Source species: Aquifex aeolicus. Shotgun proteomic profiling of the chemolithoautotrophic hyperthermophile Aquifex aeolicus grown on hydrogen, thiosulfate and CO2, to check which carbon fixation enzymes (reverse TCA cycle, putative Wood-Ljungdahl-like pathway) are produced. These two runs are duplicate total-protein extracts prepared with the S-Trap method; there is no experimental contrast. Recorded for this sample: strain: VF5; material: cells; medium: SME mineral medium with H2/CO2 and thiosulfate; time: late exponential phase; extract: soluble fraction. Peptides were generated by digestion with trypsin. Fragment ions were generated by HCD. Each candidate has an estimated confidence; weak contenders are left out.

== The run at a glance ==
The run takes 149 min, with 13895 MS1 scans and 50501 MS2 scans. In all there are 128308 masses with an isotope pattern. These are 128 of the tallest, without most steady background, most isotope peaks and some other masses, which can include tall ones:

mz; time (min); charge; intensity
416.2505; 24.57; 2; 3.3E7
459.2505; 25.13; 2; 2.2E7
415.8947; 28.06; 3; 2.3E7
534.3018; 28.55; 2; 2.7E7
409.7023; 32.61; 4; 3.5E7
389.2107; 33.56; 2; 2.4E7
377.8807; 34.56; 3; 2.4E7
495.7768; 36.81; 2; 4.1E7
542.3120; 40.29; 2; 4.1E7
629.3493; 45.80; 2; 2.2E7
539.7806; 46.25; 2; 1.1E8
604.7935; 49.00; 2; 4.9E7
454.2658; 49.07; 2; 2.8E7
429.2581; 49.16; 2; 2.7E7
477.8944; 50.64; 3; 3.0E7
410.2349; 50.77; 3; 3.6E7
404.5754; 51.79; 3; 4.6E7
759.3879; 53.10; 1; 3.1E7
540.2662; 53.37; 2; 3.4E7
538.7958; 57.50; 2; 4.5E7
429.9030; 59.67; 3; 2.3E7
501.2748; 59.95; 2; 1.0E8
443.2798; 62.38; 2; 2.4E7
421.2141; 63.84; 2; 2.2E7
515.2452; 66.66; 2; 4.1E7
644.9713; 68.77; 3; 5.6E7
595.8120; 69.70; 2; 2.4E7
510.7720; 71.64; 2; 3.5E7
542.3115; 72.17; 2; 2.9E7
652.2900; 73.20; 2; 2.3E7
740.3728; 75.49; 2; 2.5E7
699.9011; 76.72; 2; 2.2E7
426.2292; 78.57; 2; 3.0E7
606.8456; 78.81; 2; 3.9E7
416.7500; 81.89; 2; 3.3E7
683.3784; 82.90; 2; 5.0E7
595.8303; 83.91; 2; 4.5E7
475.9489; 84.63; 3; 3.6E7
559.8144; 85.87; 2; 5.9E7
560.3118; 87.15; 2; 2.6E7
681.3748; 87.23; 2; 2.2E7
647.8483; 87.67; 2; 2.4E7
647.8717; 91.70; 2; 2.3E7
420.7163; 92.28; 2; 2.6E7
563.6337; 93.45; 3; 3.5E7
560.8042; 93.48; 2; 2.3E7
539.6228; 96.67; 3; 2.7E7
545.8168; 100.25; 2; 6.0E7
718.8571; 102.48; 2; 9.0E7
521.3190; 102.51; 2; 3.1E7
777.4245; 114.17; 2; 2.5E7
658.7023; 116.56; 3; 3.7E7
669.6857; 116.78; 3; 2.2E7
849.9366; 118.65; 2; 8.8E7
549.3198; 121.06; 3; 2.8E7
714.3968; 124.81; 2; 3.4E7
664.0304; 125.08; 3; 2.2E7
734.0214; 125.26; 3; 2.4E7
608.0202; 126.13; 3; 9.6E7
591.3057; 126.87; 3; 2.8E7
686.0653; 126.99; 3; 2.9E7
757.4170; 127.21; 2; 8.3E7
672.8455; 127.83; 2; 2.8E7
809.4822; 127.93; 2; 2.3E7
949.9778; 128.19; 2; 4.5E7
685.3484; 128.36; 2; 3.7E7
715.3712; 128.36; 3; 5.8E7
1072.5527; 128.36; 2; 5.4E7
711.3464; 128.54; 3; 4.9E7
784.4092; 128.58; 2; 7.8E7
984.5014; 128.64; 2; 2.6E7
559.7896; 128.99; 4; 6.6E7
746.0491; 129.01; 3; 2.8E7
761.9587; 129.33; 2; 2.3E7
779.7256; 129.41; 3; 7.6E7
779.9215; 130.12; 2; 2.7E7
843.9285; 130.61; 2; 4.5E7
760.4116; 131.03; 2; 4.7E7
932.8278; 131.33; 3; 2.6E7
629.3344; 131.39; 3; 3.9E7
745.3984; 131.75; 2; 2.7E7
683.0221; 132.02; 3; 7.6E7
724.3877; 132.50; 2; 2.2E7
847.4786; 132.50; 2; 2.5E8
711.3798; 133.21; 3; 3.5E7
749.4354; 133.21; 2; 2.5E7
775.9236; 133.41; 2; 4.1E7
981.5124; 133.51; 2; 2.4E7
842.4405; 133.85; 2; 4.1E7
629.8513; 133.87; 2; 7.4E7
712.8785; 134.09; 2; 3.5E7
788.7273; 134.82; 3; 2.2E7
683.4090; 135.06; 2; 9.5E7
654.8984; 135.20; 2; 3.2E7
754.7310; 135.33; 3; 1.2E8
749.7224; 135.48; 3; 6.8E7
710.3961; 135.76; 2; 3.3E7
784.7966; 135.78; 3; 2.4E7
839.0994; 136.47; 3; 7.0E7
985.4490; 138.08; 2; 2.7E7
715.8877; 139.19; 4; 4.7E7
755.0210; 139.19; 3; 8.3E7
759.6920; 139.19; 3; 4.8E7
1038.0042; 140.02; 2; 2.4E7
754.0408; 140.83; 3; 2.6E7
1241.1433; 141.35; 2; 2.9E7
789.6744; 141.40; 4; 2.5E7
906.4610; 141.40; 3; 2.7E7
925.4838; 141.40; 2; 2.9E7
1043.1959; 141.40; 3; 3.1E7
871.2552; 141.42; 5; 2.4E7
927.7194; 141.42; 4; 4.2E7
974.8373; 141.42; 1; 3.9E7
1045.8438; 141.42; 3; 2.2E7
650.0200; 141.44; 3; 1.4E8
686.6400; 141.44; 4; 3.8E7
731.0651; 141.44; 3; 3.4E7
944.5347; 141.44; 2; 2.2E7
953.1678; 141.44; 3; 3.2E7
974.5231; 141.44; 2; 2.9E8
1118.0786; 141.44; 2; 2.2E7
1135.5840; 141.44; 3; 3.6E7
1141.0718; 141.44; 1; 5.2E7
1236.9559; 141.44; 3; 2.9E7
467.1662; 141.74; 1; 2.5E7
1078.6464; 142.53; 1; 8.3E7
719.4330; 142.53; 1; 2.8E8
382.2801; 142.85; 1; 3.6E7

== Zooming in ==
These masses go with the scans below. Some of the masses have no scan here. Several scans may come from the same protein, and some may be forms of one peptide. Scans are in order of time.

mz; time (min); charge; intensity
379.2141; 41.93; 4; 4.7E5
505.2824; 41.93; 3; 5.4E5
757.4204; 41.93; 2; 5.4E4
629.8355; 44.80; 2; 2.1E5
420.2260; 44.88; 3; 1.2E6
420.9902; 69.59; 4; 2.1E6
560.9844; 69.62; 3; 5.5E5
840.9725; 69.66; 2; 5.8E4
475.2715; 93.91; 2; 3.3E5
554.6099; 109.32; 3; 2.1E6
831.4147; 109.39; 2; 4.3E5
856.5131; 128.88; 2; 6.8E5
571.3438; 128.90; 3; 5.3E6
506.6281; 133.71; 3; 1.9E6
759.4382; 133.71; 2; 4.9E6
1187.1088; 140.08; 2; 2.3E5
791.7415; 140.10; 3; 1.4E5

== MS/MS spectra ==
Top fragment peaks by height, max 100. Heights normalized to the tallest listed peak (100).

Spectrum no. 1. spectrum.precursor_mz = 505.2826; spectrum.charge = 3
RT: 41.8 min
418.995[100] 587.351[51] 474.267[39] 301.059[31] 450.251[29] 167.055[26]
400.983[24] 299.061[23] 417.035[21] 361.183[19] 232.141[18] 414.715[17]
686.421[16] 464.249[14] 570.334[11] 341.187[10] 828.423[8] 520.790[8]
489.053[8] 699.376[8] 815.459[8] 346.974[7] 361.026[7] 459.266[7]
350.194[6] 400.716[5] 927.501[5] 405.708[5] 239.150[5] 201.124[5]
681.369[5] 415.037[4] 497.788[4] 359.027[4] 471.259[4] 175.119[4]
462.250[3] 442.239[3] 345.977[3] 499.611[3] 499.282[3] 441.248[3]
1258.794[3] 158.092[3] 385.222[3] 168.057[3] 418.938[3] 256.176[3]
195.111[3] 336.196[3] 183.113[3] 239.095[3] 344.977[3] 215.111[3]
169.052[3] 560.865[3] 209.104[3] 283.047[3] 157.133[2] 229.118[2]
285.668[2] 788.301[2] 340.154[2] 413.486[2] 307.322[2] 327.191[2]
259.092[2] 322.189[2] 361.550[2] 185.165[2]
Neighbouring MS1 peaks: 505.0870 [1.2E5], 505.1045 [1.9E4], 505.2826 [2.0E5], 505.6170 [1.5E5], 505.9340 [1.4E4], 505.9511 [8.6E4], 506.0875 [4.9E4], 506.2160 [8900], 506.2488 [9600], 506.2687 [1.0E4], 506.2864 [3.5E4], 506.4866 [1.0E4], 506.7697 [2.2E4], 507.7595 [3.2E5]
Assigned peaks: {"175.119": "y1 +R", "232.141": "y2 +G", "361.183": "y3 +E", "474.267": "y4 +I", "587.351": "y5 +L", "686.421": "y6 +V", "815.459": "y7 +E", "256.176": "b2 +VR", "385.222": "b3 +E", "442.239": "b4 +G", "570.334": "b5 +K", "285.668": "b5^2", "699.376": "b6 +E", "350.194": "b6^2", "828.423": "b7 +E", "414.715": "b7^2", "927.501": "b8 +V", "464.249": "b8^2", "520.790": "b9^2 +L", "158.092": "y1-NH3", "215.111": "y2-NH3", "239.150": "b2-NH3", "681.369": "b6-H2O", "341.187": "b6-H2O^2", "405.708": "b7-H2O^2", "499.282": "prec-H2O^3", "499.611": "prec-NH3^3", "201.124": "int. EV-CO", "229.118": "int. EV", "259.092": "int. EE"}
Leading candidate: VREGKEEVLIEGR 99%
Protein: 3-phosphoshikimate 1-carboxyvinyltransferase (aroA, O67494)

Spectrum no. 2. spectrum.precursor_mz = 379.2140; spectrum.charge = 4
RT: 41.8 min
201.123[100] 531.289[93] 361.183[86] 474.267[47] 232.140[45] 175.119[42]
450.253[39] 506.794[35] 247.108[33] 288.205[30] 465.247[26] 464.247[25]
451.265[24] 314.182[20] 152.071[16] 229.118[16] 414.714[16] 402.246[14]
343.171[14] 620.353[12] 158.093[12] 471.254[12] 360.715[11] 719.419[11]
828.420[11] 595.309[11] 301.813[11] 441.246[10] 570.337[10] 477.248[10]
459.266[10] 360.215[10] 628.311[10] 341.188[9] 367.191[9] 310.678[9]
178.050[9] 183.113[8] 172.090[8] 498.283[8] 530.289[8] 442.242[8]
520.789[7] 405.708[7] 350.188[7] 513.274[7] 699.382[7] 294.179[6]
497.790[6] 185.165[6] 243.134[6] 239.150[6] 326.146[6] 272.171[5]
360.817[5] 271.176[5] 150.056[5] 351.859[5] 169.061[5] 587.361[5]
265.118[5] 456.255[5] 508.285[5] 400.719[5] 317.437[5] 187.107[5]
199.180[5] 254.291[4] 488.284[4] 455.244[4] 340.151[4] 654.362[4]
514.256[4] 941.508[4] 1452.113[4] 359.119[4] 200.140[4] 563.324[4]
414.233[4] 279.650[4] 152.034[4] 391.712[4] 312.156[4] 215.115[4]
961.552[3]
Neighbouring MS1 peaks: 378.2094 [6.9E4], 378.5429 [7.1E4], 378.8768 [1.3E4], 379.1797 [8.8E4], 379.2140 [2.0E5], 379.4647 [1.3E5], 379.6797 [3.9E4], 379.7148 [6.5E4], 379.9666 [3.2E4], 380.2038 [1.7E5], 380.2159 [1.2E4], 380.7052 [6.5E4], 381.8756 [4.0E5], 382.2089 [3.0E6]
Same neutral mass as scan 1, at another charge and at about the same time. The peaks in common include that scan's b7, b7^2, b8^2, b9^2, y1, y2, y3 and y4.
Assigned peaks: {"175.119": "y1 +R", "232.140": "y2 +G", "361.183": "y3 +E", "474.267": "y4 +I", "294.179": "y5^2 +L", "442.242": "b4", "570.337": "b5 +K", "699.382": "b6 +E", "828.420": "b7 +E", "414.714": "b7^2", "464.247": "b8^2 +V", "520.789": "b9^2 +L", "158.093": "y1-NH3", "215.115": "y2-NH3", "343.171": "y3-H2O", "172.090": "y3-H2O^2", "456.255": "y4-H2O", "239.150": "b2-NH3", "341.188": "b6-H2O^2", "405.708": "b7-H2O^2", "455.244": "b8-H2O^2"}
Leading candidate: VREGKEEVLIEGR 99%
Protein: 3-phosphoshikimate 1-carboxyvinyltransferase (aroA, O67494)

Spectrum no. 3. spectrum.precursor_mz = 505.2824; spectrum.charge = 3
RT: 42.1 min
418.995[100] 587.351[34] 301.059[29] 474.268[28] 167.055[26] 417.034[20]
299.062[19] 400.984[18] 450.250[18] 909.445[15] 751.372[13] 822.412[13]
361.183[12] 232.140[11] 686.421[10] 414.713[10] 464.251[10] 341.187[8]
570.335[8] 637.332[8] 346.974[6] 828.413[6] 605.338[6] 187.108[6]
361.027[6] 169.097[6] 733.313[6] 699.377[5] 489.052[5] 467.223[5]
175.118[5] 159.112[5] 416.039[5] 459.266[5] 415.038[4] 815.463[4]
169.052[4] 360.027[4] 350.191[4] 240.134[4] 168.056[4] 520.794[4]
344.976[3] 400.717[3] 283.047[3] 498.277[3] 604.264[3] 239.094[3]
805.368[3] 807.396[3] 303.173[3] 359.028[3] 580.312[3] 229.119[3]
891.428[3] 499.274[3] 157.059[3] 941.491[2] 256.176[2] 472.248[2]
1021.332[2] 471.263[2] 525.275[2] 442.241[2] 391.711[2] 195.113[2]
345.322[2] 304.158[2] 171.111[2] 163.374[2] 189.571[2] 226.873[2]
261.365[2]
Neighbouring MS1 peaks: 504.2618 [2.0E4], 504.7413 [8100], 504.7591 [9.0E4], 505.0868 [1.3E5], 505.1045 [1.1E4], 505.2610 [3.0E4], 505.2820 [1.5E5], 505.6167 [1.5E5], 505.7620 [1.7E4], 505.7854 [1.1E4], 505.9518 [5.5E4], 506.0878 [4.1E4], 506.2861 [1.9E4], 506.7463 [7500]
The same precursor as scan 1 and at about the same time. Shared peaks include scan 1's b9^2, y1, y2, y3, y4, y5, y6 and y7.
Assigned peaks: {"175.118": "y1 +R", "232.140": "y2 +G", "361.183": "y3 +E", "474.268": "y4 +I", "587.351": "y5 +L", "686.421": "y6 +V", "815.463": "y7 +E", "256.176": "b2 +VR", "442.241": "b4 +EG", "570.335": "b5 +K", "699.377": "b6 +E", "350.191": "b6^2", "828.413": "b7 +E", "414.713": "b7^2", "464.251": "b8^2 +V", "520.794": "b9^2 +L", "341.187": "b6-H2O^2", "499.274": "prec-H2O^3"}
Leading candidate: VREGKEEVLIEGR 99%
Protein: 3-phosphoshikimate 1-carboxyvinyltransferase (aroA, O67494)

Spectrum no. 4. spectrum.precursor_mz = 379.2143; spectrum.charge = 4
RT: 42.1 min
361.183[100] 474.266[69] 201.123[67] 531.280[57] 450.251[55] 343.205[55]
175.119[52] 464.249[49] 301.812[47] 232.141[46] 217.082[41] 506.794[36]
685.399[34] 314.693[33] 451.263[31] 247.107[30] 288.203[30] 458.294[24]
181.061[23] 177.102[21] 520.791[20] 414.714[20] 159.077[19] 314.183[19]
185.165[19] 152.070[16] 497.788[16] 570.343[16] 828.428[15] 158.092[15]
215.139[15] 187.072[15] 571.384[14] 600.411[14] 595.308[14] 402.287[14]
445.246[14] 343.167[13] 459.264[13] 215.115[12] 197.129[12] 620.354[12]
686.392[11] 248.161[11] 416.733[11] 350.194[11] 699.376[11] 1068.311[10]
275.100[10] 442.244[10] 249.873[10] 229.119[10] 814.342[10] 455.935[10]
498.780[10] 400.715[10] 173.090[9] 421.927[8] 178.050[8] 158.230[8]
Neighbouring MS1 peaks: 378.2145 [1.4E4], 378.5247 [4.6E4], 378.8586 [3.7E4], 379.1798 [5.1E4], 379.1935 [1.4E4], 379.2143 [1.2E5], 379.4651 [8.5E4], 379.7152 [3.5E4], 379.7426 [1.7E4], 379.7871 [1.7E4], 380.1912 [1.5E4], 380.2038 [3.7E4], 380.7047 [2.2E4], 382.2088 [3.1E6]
The same precursor as scan 2 and at about the same time. Recurring here: scan 2's b7, b7^2, b8^2, b9^2, y1, y2, y3 and y4.
Assigned peaks: {"175.119": "y1 +R", "232.141": "y2 +G", "361.183": "y3 +E", "474.266": "y4 +I", "442.244": "b4", "570.343": "b5 +K", "699.376": "b6 +E", "350.194": "b6^2", "828.428": "b7 +E", "414.714": "b7^2", "464.249": "b8^2 +V", "520.791": "b9^2 +L", "158.092": "y1-NH3", "215.115": "y2-NH3"}
Leading candidate: VREGKEEVLIEGR 99%
Protein: 3-phosphoshikimate 1-carboxyvinyltransferase (aroA, O67494)

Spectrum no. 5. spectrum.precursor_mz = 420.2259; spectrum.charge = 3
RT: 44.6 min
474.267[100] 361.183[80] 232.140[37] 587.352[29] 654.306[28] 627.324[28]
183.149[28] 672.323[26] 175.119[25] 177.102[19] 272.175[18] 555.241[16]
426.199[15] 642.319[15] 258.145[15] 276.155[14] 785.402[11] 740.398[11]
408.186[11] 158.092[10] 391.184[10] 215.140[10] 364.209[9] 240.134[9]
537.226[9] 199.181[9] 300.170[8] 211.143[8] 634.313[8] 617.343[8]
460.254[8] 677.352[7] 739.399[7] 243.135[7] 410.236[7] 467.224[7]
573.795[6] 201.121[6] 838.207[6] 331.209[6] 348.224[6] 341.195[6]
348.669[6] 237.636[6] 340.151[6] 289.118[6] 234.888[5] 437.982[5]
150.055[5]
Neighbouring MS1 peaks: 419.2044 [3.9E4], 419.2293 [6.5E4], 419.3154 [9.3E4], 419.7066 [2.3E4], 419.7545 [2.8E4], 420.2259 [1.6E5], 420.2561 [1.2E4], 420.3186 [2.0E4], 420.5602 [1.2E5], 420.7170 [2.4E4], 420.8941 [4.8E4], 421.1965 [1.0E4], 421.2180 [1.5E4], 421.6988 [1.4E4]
Compared with scan 3, this peptide measures about 255.17 Da lighter. Shared peaks include that scan's y1, y2, y3, y4 and y5.
Assigned peaks: {"175.119": "y1 +R", "232.140": "y2 +G", "361.183": "y3 +E", "474.267": "y4 +I", "237.636": "y4^2", "587.352": "y5 +L", "672.323": "b6", "785.402": "b7 +L", "158.092": "y1-NH3", "426.199": "b4-H2O", "555.241": "b5-H2O", "654.306": "b6-H2O", "215.140": "int. IE-CO", "240.134": "int. KE-H2O", "243.135": "int. IE", "258.145": "int. KE"}
Leading candidate: EGKEEVLIEGR 98%
Protein: 3-phosphoshikimate 1-carboxyvinyltransferase (aroA, O67494)

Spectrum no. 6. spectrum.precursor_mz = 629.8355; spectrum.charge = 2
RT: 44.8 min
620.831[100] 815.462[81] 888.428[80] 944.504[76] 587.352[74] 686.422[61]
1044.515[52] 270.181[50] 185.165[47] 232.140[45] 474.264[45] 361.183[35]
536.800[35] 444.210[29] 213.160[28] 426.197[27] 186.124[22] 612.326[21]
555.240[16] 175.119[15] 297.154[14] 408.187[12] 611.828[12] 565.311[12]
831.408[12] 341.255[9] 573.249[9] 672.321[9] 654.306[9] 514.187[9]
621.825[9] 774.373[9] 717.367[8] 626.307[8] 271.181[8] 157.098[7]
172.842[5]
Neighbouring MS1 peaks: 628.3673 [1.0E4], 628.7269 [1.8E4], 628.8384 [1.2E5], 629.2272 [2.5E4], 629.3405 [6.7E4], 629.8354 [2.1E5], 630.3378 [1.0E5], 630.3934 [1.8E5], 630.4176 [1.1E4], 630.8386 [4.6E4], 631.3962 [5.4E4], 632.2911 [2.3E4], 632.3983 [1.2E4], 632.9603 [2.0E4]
Same neutral mass as scan 5, at another charge and at about the same time. The peaks in common include scan 5's b6, y1, y2, y3, y4 and y5.
Assigned peaks: {"175.119": "y1 +R", "232.140": "y2 +G", "361.183": "y3 +E", "474.264": "y4 +I", "587.352": "y5 +L", "686.422": "y6 +V", "815.462": "y7 +E", "944.504": "y8 +E", "536.800": "y9^2 +K", "565.311": "y10^2 +G", "444.210": "b4", "573.249": "b5 +E", "672.321": "b6 +V", "297.154": "b3-H2O", "426.197": "b4-H2O", "555.240": "b5-H2O", "654.306": "b6-H2O", "620.831": "prec-H2O^2", "186.124": "int. GK"}
Leading candidate: EGKEEVLIEGR 99%
Protein: 3-phosphoshikimate 1-carboxyvinyltransferase (aroA, O67494)
Another precursor seems to contribute: VIGVGGGGSNAVNR (2+), giving b2 213.160, b3 270.181, y7 717.367, y9 831.408, y10 888.428, y12 1044.515

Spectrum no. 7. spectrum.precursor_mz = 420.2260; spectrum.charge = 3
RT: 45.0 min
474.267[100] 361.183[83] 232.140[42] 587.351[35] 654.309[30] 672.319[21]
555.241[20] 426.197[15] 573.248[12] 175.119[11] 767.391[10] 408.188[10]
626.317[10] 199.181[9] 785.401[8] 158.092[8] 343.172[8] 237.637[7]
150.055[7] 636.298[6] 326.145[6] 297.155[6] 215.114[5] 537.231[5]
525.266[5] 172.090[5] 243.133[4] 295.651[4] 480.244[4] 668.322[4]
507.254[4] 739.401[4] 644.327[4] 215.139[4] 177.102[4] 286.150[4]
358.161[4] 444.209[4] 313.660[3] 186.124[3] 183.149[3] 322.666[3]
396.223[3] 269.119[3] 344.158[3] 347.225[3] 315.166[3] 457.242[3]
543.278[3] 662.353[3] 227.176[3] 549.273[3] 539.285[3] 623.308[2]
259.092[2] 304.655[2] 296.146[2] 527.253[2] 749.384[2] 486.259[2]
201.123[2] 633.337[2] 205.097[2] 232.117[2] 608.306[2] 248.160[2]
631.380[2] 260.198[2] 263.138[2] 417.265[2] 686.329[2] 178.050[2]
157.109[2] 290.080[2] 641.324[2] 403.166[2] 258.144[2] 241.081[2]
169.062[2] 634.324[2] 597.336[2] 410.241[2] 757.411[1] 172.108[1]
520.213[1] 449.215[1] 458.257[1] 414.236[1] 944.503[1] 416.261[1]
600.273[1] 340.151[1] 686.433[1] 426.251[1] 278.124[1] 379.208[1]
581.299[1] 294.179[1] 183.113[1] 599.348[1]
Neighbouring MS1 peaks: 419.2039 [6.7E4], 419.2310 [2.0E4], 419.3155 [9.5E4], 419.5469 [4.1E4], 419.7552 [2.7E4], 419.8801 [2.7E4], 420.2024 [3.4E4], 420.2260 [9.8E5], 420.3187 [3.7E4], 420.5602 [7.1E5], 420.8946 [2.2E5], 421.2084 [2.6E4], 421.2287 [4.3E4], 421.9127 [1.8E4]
The same neutral mass as scan 6, in a different charge state and at about the same time. The peaks in common include that scan's b5, b6, y1, y2, y3, y4, y5 and y8.
Assigned peaks: {"175.119": "y1 +R", "232.140": "y2 +G", "361.183": "y3 +E", "474.267": "y4 +I", "237.637": "y4^2", "587.351": "y5 +L", "294.179": "y5^2", "944.503": "y8 +EEV", "315.166": "b3 +EGK", "444.209": "b4 +E", "573.248": "b5 +E", "672.319": "b6 +V", "785.401": "b7 +L", "157.109": "y1-H2O", "158.092": "y1-NH3", "215.114": "y2-NH3", "343.172": "y3-H2O", "344.158": "y3-NH3", "172.090": "y3-H2O^2", "457.242": "y4-NH3", "169.062": "b2-H2O", "297.155": "b3-H2O", "426.197": "b4-H2O", "555.241": "b5-H2O", "278.124": "b5-H2O^2", "654.309": "b6-H2O", "767.391": "b7-H2O", "644.327": "a6", "757.411": "a7", "186.124": "int. GK", "199.181": "int. LI-CO", "215.139": "int. IE-CO", "227.176": "int. LI", "241.081": "int. EE-H2O", "243.133": "int. IE", "258.144": "int. KE", "259.092": "int. EE", "340.151": "int. EEV-H2O", "358.161": "int. EEV", "486.259": "int. KEEV"}
Leading candidate: EGKEEVLIEGR 99%
Protein: 3-phosphoshikimate 1-carboxyvinyltransferase (aroA, O67494)

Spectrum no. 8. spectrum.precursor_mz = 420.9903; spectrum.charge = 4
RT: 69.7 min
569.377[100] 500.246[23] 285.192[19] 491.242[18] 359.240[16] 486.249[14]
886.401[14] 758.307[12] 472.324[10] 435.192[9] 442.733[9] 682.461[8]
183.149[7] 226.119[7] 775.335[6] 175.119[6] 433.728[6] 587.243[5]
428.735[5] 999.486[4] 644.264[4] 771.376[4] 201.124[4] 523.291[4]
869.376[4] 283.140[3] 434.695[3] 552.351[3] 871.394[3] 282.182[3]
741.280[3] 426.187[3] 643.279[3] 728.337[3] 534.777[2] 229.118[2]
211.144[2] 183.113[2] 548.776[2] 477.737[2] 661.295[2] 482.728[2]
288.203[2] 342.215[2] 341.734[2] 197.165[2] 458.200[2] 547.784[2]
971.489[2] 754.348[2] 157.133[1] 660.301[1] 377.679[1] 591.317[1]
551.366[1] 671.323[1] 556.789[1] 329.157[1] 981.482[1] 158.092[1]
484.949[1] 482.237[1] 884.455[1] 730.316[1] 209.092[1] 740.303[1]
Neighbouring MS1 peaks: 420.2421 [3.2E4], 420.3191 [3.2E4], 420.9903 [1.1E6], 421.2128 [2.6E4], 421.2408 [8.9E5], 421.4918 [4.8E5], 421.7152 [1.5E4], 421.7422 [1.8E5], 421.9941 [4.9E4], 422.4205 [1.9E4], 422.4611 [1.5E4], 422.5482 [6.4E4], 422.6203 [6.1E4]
Assigned peaks: {"175.119": "y1 +R", "288.203": "y2 +I", "359.240": "y3 +A", "472.324": "y4 +I", "569.377": "y5 +P", "285.192": "y5^2", "682.461": "y6 +L", "341.734": "y6^2", "484.949": "y13^3", "523.291": "y14^3 +D", "229.118": "b2 +ID", "871.394": "b8", "999.486": "b9 +K", "500.246": "b9^2", "556.789": "b10^2 +L", "158.092": "y1-NH3", "342.215": "y3-NH3", "552.351": "y5-NH3", "981.482": "b9-H2O", "491.242": "b9-H2O^2", "547.784": "b10-H2O^2", "201.124": "a2", "971.489": "a9", "183.149": "int. LP-CO", "211.144": "int. LP", "282.182": "int. PIA", "329.157": "int. DGR", "458.200": "int. DGRE"}
Leading candidate: IDGREEGNKLPIAIR 99%
Protein: 3-phosphoshikimate 1-carboxyvinyltransferase (aroA, O67494)

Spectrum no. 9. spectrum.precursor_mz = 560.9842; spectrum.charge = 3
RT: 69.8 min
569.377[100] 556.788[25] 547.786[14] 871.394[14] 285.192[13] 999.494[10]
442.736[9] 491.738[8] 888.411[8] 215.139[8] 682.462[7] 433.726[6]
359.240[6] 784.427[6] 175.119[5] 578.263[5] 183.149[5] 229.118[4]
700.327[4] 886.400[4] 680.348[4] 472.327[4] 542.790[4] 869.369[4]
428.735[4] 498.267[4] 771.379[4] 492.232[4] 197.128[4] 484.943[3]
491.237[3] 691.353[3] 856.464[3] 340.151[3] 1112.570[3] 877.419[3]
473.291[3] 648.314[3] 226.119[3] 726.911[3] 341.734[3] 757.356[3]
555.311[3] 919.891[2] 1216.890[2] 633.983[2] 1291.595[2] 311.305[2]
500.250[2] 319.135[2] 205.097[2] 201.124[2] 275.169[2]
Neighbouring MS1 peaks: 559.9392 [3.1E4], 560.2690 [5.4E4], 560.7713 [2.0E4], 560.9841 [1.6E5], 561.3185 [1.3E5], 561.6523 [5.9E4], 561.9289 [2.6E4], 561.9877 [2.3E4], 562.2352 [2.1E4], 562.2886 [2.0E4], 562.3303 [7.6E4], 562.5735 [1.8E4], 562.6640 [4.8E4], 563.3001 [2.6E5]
Same neutral mass as scan 8, at another charge and at about the same time. Shared peaks include that scan's b10^2, y1, y3, y4, y5, y5^2, y6 and y6^2.
Assigned peaks: {"175.119": "y1 +R", "359.240": "y3 +AI", "472.327": "y4 +I", "569.377": "y5 +P", "285.192": "y5^2", "682.462": "y6 +L", "341.734": "y6^2", "726.911": "y13^2", "784.427": "y14^2 +D", "229.118": "b2 +ID", "700.327": "b6", "757.356": "b7 +G", "871.394": "b8 +N", "999.494": "b9 +K", "500.250": "b9^2", "1112.570": "b10 +L", "556.788": "b10^2", "491.237": "b9-H2O^2", "491.738": "b9-NH3^2", "547.786": "b10-H2O^2", "201.124": "a2", "555.311": "prec-NH3^3"}
Leading candidate: IDGREEGNKLPIAIR 99%
Protein: 3-phosphoshikimate 1-carboxyvinyltransferase (aroA, O67494)

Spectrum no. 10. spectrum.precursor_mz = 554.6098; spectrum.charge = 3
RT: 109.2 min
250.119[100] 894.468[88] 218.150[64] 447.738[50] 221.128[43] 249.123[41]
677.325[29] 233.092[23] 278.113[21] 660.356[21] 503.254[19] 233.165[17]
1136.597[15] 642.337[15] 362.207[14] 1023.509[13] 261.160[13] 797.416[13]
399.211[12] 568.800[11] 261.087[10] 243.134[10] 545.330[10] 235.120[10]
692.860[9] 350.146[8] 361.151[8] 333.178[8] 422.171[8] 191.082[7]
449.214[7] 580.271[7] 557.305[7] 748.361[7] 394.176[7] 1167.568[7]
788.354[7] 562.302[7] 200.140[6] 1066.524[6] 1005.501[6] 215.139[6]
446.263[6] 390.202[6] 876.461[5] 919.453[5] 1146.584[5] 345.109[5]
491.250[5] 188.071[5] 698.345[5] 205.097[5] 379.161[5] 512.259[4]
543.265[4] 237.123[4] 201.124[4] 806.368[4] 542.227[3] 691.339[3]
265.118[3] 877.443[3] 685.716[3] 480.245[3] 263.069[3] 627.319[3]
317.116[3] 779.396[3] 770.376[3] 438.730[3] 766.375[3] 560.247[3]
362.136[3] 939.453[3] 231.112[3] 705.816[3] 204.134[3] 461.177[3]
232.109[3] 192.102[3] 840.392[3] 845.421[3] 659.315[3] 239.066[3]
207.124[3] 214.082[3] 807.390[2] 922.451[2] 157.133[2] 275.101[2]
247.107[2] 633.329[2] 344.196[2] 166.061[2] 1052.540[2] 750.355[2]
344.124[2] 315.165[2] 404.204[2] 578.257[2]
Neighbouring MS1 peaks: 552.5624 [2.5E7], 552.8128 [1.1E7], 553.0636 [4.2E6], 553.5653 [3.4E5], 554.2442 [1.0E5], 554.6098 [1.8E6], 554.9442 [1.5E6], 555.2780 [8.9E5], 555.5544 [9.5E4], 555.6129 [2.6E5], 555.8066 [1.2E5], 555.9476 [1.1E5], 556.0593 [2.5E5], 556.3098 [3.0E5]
Assigned peaks: {"218.150": "y2 +AK", "333.178": "y3 +D", "446.263": "y4 +L", "545.330": "y5 +V", "660.356": "y6 +D", "797.416": "y7 +H", "399.211": "y7^2", "894.468": "y8 +P", "447.738": "y8^2", "1023.509": "y9 +E", "512.259": "y9^2", "1136.597": "y10 +L", "568.800": "y10^2", "642.337": "y11^2 +F", "692.860": "y12^2 +T", "278.113": "b2 +NY", "379.161": "b3 +T", "200.140": "y2-H2O", "201.124": "y2-NH3", "315.165": "y3-H2O", "390.202": "y7-H2O^2", "876.461": "y8-H2O", "877.443": "y8-NH3", "438.730": "y8-H2O^2", "1005.501": "y9-H2O", "503.254": "y9-H2O^2", "633.329": "y11-H2O^2", "261.087": "b2-NH3", "361.151": "b3-H2O", "362.136": "b3-NH3", "250.119": "a2", "207.124": "int. PH-CO", "215.139": "int. LE-CO", "221.128": "int. TF-CO", "231.112": "int. TF-H2O", "233.165": "int. FL-CO", "235.120": "int. PH", "237.123": "int. YT-CO", "243.134": "int. LE", "247.107": "int. YT-H2O", "249.123": "int. TF", "261.160": "int. FL", "265.118": "int. YT", "344.196": "int. TFL-H2O", "350.146": "int. PHD", "362.207": "int. TFL", "449.214": "int. PHDV", "491.250": "int. TFLE", "562.302": "int. PHDVL", "677.325": "int. PHDVLD"}
Leading candidate: NYTFLEPHDVLDAK 99%
Protein: 3-phosphoshikimate 1-carboxyvinyltransferase (aroA, O67494)

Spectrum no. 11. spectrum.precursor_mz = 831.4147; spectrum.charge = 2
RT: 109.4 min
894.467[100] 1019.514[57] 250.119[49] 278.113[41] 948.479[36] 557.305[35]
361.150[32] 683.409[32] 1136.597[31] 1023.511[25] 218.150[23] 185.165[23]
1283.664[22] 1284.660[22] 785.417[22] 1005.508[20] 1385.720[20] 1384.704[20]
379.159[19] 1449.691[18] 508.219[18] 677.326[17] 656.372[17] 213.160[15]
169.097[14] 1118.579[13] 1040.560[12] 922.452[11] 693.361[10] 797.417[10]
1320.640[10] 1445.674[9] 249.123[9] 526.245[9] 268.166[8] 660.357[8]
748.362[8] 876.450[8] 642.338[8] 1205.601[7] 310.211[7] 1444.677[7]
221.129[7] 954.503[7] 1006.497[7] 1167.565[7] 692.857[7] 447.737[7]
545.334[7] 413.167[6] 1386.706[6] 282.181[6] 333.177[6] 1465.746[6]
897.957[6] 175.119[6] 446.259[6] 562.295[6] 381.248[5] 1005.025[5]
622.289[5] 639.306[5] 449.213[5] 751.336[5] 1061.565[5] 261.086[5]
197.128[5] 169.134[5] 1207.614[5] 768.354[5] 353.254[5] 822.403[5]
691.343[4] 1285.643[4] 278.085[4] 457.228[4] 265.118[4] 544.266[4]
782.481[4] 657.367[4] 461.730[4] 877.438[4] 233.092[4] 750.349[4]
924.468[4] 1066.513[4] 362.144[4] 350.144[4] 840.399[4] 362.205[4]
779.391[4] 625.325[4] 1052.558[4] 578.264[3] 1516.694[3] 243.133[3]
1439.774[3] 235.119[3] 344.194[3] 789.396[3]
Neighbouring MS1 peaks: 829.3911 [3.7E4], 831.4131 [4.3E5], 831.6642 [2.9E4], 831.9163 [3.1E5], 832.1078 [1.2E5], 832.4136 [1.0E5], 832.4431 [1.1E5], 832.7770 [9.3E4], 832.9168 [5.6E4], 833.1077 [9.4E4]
Same neutral mass as scan 10, in a different charge state and at about the same time. The peaks in common include scan 10's y6, y7, y8, y8^2, y9, y10, y11^2 and y12^2.
Assigned peaks: {"218.150": "y2 +AK", "333.177": "y3 +D", "446.259": "y4 +L", "545.334": "y5 +V", "660.357": "y6 +D", "797.417": "y7 +H", "894.467": "y8 +P", "447.737": "y8^2", "1023.511": "y9 +E", "1136.597": "y10 +L", "1283.664": "y11 +F", "642.338": "y11^2", "1384.704": "y12 +T", "692.857": "y12^2", "278.113": "b2 +NY", "379.159": "b3 +T", "639.306": "b5 +FL", "768.354": "b6 +E", "1444.677": "b12", "876.450": "y8-H2O", "877.438": "y8-NH3", "1005.508": "y9-H2O", "1006.497": "y9-NH3", "1118.579": "y10-H2O", "261.086": "b2-NH3", "361.150": "b3-H2O", "508.219": "b4-H2O", "622.289": "b5-NH3", "750.349": "b6-H2O", "751.336": "b6-NH3", "250.119": "a2", "822.403": "prec-H2O^2", "221.129": "int. TF-CO", "235.119": "int. PH", "243.133": "int. LE", "249.123": "int. TF", "265.118": "int. YT", "350.144": "int. PHD", "362.205": "int. TFL", "449.213": "int. PHDV", "562.295": "int. PHDVL", "677.326": "int. PHDVLD", "693.361": "y12^2 isotope", "1284.660": "y11 isotope", "1445.674": "b12 isotope"}
Leading candidate: NYTFLEPHDVLDAK 99%
Protein: 3-phosphoshikimate 1-carboxyvinyltransferase (aroA, O67494)
Another precursor seems to contribute: LVEDSVAYEVPLGDR (2+), giving y1 175.119, b2 213.160, b4 457.228, b5 544.266, y5 557.305, y6 656.372, y7 785.417, y8 948.479, y9 1019.514, y12 1320.640, y13 1449.691

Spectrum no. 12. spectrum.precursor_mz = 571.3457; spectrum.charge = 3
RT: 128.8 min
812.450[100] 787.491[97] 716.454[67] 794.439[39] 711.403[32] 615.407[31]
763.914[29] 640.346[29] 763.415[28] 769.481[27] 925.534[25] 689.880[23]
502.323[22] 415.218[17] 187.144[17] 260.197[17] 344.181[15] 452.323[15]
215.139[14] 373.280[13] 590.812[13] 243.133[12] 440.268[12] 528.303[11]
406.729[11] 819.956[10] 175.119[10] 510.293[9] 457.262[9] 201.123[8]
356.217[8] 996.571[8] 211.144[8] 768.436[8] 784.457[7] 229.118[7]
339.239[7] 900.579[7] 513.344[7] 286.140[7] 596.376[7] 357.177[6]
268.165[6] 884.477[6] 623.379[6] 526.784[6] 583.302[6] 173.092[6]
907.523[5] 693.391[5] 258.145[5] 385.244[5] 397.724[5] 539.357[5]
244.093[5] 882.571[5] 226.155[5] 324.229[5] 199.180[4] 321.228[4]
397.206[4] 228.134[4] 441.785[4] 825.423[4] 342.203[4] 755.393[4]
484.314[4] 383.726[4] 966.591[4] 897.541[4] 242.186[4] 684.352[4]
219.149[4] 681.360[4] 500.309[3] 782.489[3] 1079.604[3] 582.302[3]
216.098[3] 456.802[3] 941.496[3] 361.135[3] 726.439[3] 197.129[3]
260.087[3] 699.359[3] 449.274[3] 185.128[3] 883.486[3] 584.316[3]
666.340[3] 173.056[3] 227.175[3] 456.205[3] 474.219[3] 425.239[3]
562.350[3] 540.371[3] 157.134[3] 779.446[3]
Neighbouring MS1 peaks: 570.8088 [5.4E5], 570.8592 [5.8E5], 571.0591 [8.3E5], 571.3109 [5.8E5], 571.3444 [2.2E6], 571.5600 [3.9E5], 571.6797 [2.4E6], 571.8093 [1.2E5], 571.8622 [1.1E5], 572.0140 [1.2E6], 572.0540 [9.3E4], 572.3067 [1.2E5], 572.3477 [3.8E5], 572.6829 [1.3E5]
Assigned peaks: {"260.197": "y2 +LK", "373.280": "y3 +I", "187.144": "y3^2", "502.323": "y4 +E", "615.407": "y5 +L", "716.454": "y6 +T", "787.491": "y7 +A", "900.579": "y8 +L", "226.155": "b2 +KP", "339.239": "b3 +L", "452.323": "b4 +I", "539.357": "b5 +S", "596.376": "b6 +G", "711.403": "b7 +D", "812.450": "b8 +T", "406.729": "b8^2", "925.534": "b9 +L", "996.571": "b10 +A", "242.186": "y2-H2O", "484.314": "y4-H2O", "769.481": "y7-H2O", "385.244": "y7-H2O^2", "882.571": "y8-H2O", "441.785": "y8-H2O^2", "321.228": "b3-H2O", "693.391": "b7-H2O", "794.439": "b8-H2O", "397.724": "b8-H2O^2", "907.523": "b9-H2O", "1079.604": "b11-H2O", "784.457": "a8", "897.541": "a9", "157.134": "int. LA-CO", "173.056": "int. GD", "173.092": "int. AT", "185.128": "int. LA", "197.129": "int. TL-H2O", "199.180": "int. LI-CO", "201.123": "int. IS", "211.144": "int. PL", "215.139": "int. TL", "227.175": "int. LI", "243.133": "int. LE", "258.145": "int. ISG", "260.087": "int. SGD", "324.229": "int. PLI", "344.181": "int. TLE", "356.217": "int. LEI", "361.135": "int. SGDT", "415.218": "int. ATLE", "457.262": "int. TLEI"}
Leading candidate: KPLISGDTLATLEILK 99%
Protein: 3-phosphoshikimate 1-carboxyvinyltransferase (aroA, O67494)

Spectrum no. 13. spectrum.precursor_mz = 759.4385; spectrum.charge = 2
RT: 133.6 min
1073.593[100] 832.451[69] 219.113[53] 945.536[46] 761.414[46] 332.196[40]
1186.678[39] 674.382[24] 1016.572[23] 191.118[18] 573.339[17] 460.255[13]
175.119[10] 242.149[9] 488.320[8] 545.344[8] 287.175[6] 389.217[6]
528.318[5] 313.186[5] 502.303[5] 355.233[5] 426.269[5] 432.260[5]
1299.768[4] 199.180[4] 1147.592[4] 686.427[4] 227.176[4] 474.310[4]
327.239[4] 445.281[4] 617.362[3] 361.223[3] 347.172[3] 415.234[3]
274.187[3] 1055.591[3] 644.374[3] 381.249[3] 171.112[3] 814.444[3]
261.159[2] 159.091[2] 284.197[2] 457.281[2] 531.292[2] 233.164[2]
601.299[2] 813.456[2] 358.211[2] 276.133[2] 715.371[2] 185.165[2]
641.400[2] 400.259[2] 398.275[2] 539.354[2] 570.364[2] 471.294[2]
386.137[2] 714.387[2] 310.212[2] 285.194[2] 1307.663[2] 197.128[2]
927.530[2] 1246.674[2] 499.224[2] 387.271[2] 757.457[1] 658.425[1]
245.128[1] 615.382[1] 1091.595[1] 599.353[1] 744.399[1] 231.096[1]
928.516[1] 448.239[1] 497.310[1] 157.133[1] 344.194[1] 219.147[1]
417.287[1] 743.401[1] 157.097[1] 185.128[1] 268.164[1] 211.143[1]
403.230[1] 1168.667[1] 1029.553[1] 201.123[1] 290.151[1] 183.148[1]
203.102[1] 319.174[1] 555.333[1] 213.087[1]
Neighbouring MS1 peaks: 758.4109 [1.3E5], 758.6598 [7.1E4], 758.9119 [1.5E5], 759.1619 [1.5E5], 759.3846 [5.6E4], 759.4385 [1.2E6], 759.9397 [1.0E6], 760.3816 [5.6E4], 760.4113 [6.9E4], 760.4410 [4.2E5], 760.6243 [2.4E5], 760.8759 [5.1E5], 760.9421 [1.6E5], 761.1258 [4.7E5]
Assigned peaks: {"175.119": "y1 +R", "274.187": "y2 +V", "387.271": "y3 +L", "488.320": "y4 +T", "617.362": "y5 +E", "674.382": "y6 +G", "761.414": "y7 +S", "832.451": "y8 +A", "945.536": "y9 +L", "1016.572": "y10 +A", "1073.593": "y11 +G", "1186.678": "y12 +L", "1299.768": "y13 +I", "219.113": "b2 +AF", "332.196": "b3 +I", "445.281": "b4 +L", "502.303": "b5 +G", "573.339": "b6 +A", "686.427": "b7 +L", "757.457": "b8 +A", "471.294": "y4-NH3", "599.353": "y5-H2O", "743.401": "y7-H2O", "814.444": "y8-H2O", "927.530": "y9-H2O", "928.516": "y9-NH3", "1055.591": "y11-H2O", "1168.667": "y12-H2O", "555.333": "b6-H2O", "191.118": "a2", "417.287": "a4", "474.310": "a5", "545.344": "a6", "658.425": "a7", "157.133": "int. AL-CO", "171.112": "int. LG", "185.128": "int. AL", "199.180": "int. IL-CO", "203.102": "int. ET-CO", "213.087": "int. ET-H2O", "227.176": "int. IL", "231.096": "int. ET", "233.164": "int. FI-CO", "242.149": "int. LGA", "261.159": "int. FI", "284.197": "int. ILG", "313.186": "int. GALA", "355.233": "int. ILGA"}
Leading candidate: AFILGALASGETLVR 99%
Protein: 3-phosphoshikimate 1-carboxyvinyltransferase (aroA, O67494)

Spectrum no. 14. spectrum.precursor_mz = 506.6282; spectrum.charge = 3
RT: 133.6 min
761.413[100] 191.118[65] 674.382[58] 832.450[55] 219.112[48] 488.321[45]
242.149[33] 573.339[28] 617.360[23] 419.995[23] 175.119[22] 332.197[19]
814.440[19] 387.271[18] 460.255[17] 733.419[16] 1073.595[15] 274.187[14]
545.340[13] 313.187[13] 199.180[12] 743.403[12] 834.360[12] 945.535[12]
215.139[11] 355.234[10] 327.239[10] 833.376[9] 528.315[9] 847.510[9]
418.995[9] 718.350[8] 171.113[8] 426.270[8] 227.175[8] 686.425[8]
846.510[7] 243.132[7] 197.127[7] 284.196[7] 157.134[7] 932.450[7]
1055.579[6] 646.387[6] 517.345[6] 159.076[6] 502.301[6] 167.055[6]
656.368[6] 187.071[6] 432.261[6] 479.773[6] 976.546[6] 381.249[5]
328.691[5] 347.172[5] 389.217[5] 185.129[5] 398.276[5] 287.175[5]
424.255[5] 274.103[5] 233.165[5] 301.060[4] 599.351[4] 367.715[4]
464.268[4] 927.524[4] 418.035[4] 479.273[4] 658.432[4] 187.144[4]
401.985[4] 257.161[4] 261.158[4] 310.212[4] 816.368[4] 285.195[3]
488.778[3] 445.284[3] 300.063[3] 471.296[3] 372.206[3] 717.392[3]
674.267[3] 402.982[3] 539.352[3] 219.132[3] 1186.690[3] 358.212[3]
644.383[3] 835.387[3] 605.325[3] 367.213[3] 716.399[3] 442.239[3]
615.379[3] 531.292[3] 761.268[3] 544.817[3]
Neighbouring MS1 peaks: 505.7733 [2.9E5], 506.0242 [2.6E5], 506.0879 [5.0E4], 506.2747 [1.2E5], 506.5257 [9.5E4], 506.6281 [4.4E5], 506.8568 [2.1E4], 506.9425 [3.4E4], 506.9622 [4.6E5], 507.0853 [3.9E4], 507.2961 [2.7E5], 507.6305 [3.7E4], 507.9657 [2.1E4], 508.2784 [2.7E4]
Same neutral mass as scan 13, at another charge and at about the same time. The peaks in common include that scan's y3, y4, y5, y6, y7, y8, y9 and y11.
Assigned peaks: {"175.119": "y1 +R", "274.187": "y2 +V", "387.271": "y3 +L", "488.321": "y4 +T", "617.360": "y5 +E", "674.382": "y6 +G", "761.413": "y7 +S", "832.450": "y8 +A", "945.535": "y9 +L", "1073.595": "y11 +GA", "219.112": "b2 +AF", "332.197": "b3 +I", "445.284": "b4 +L", "502.301": "b5 +G", "573.339": "b6 +A", "686.425": "b7 +L", "257.161": "y2-NH3", "471.296": "y4-NH3", "599.351": "y5-H2O", "656.368": "y6-H2O", "328.691": "y6-H2O^2", "743.403": "y7-H2O", "372.206": "y7-H2O^2", "814.440": "y8-H2O", "927.524": "y9-H2O", "464.268": "y9-H2O^2", "1055.579": "y11-H2O", "191.118": "a2", "658.432": "a7", "157.134": "int. AL-CO", "159.076": "int. AS", "171.113": "int. LG", "185.129": "int. AL", "187.071": "int. GE", "187.144": "int. TL-CO", "197.127": "int. TL-H2O", "199.180": "int. IL-CO", "215.139": "int. TL", "227.175": "int. IL", "233.165": "int. FI-CO", "242.149": "int. LGA", "261.158": "int. FI", "274.103": "int. SGE", "284.196": "int. ILG", "313.187": "int. GALA", "355.234": "int. ILGA"}
Leading candidate: AFILGALASGETLVR 99%
Protein: 3-phosphoshikimate 1-carboxyvinyltransferase (aroA, O67494)

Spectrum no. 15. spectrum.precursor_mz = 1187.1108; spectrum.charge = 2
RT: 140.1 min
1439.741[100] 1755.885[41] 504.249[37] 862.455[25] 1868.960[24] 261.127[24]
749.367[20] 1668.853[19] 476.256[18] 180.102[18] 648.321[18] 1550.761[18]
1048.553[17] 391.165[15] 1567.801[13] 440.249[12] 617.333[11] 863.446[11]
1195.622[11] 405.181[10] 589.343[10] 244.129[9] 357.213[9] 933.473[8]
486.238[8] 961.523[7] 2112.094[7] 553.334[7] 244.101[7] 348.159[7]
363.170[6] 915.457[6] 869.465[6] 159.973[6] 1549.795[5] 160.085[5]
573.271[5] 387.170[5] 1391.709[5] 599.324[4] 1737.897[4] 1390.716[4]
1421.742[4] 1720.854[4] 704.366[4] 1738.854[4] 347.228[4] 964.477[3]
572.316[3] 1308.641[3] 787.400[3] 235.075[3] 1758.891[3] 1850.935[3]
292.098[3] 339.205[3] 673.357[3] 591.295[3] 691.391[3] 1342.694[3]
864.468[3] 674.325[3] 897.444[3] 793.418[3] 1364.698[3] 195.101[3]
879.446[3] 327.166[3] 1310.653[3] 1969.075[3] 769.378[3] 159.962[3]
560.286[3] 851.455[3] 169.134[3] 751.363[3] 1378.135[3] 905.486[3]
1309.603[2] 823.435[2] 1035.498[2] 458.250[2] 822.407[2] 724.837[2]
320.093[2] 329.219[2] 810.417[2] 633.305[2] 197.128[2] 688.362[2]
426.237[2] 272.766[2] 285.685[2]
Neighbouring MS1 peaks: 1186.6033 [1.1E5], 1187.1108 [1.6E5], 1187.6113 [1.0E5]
Assigned peaks: {"347.228": "y3 +SLK", "591.295": "y5 +DE", "648.321": "y6 +G", "749.367": "y7 +T", "862.455": "y8 +L", "961.523": "y9 +V", "1048.553": "y10 +S", "1195.622": "y11 +F", "1342.694": "y12 +F", "1439.741": "y13 +P", "1567.801": "y14 +Q", "1668.853": "y15 +T", "1755.885": "y16 +S", "1868.960": "y17 +L", "2112.094": "y20 +SGV", "261.127": "b2 +IM[Oxidation]", "348.159": "b3 +S", "405.181": "b4 +G", "504.249": "b5 +V", "617.333": "b6 +L", "704.366": "b7 +S", "933.473": "b9 +TQ", "329.219": "y3-H2O", "1421.742": "y13-H2O", "1549.795": "y14-H2O", "1738.854": "y16-NH3", "197.128": "b2-CH4SO", "387.170": "b4-H2O", "440.249": "b5-CH4SO", "486.238": "b5-H2O", "553.334": "b6-CH4SO", "599.324": "b6-H2O", "787.400": "b8-H2O", "915.457": "b9-H2O", "476.256": "a5", "589.343": "a6", "235.075": "int. M[Oxidation]S", "244.129": "int. SGV", "292.098": "int. M[Oxidation]SG", "327.166": "int. TQP", "357.213": "int. SGVL", "391.165": "int. M[Oxidation]SGV"}
Leading candidate: IM[Oxidation]SGVLSTQPFFSVLTGDESLK via the M+1 peak 99%
Protein: 3-phosphoshikimate 1-carboxyvinyltransferase (aroA, O67494)

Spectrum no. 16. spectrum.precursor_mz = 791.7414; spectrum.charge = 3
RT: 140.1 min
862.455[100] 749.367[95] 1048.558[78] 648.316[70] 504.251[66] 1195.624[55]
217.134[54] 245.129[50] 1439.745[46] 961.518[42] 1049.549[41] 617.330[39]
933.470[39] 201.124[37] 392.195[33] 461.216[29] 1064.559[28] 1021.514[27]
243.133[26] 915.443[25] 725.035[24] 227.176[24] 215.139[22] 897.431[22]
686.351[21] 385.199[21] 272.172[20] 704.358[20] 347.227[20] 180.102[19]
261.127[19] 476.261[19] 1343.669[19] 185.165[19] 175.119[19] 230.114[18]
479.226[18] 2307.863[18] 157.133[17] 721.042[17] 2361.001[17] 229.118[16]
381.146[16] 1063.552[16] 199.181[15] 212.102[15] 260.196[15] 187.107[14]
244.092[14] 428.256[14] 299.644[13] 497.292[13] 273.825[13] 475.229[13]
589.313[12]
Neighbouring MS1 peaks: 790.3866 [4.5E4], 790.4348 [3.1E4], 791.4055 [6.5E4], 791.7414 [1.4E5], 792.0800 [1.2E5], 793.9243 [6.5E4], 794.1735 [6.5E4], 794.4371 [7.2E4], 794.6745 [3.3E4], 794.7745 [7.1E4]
Assigned peaks: {"260.196": "y2 +LK", "347.227": "y3 +S", "648.316": "y6 +GDE", "749.367": "y7 +T", "862.455": "y8 +L", "961.518": "y9 +V", "1048.558": "y10 +S", "1195.624": "y11 +F", "1439.745": "y13 +PF", "261.127": "b2 +IM[Oxidation]", "504.251": "b5 +SGV", "617.330": "b6 +L", "704.358": "b7 +S", "933.470": "b9 +TQ", "589.313": "y11-H2O^2", "686.351": "b7-H2O", "915.443": "b9-H2O", "187.107": "int. SV", "201.124": "int. LS", "212.102": "int. TQ-H2O", "215.139": "int. LT", "217.134": "int. PF-CO", "230.114": "int. TQ", "245.129": "int. PF", "392.195": "int. PFF", "479.226": "int. PFFS"}
Leading candidate: IM[Oxidation]SGVLSTQPFFSVLTGDESLK via the M+1 peak 99%
Protein: 3-phosphoshikimate 1-carboxyvinyltransferase (aroA, O67494)

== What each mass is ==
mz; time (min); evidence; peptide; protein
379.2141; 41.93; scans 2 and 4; VREGKEEVLIEGR; aroA
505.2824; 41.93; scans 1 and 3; VREGKEEVLIEGR; aroA
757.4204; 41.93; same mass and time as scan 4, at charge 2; VREGKEEVLIEGR; aroA
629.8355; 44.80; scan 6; EGKEEVLIEGR; aroA
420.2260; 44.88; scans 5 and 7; EGKEEVLIEGR; aroA
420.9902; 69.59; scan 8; IDGREEGNKLPIAIR; aroA
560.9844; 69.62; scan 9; IDGREEGNKLPIAIR; aroA
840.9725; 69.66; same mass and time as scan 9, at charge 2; IDGREEGNKLPIAIR; aroA
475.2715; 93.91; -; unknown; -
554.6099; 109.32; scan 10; NYTFLEPHDVLDAK; aroA
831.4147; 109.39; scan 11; NYTFLEPHDVLDAK; aroA
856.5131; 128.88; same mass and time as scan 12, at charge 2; KPLISGDTLATLEILK; aroA
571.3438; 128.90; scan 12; KPLISGDTLATLEILK; aroA
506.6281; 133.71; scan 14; AFILGALASGETLVR; aroA
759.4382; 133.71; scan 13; AFILGALASGETLVR; aroA
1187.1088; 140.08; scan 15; IM[Oxidation]SGVLSTQPFFSVLTGDESLK via the M+1 peak; aroA
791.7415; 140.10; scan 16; IM[Oxidation]SGVLSTQPFFSVLTGDESLK via the M+1 peak; aroA

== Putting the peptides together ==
- Scans 1, 2, 3, 4, 5, 6, 7, 8, 9, 10, 11, 12, 13, 14, 15 and 16: 7 peptides of 3-phosphoshikimate 1-carboxyvinyltransferase (aroA, O67494). These scans cover residues 26-56, 62-88, 96-117 and 135-149 of its 431 residues.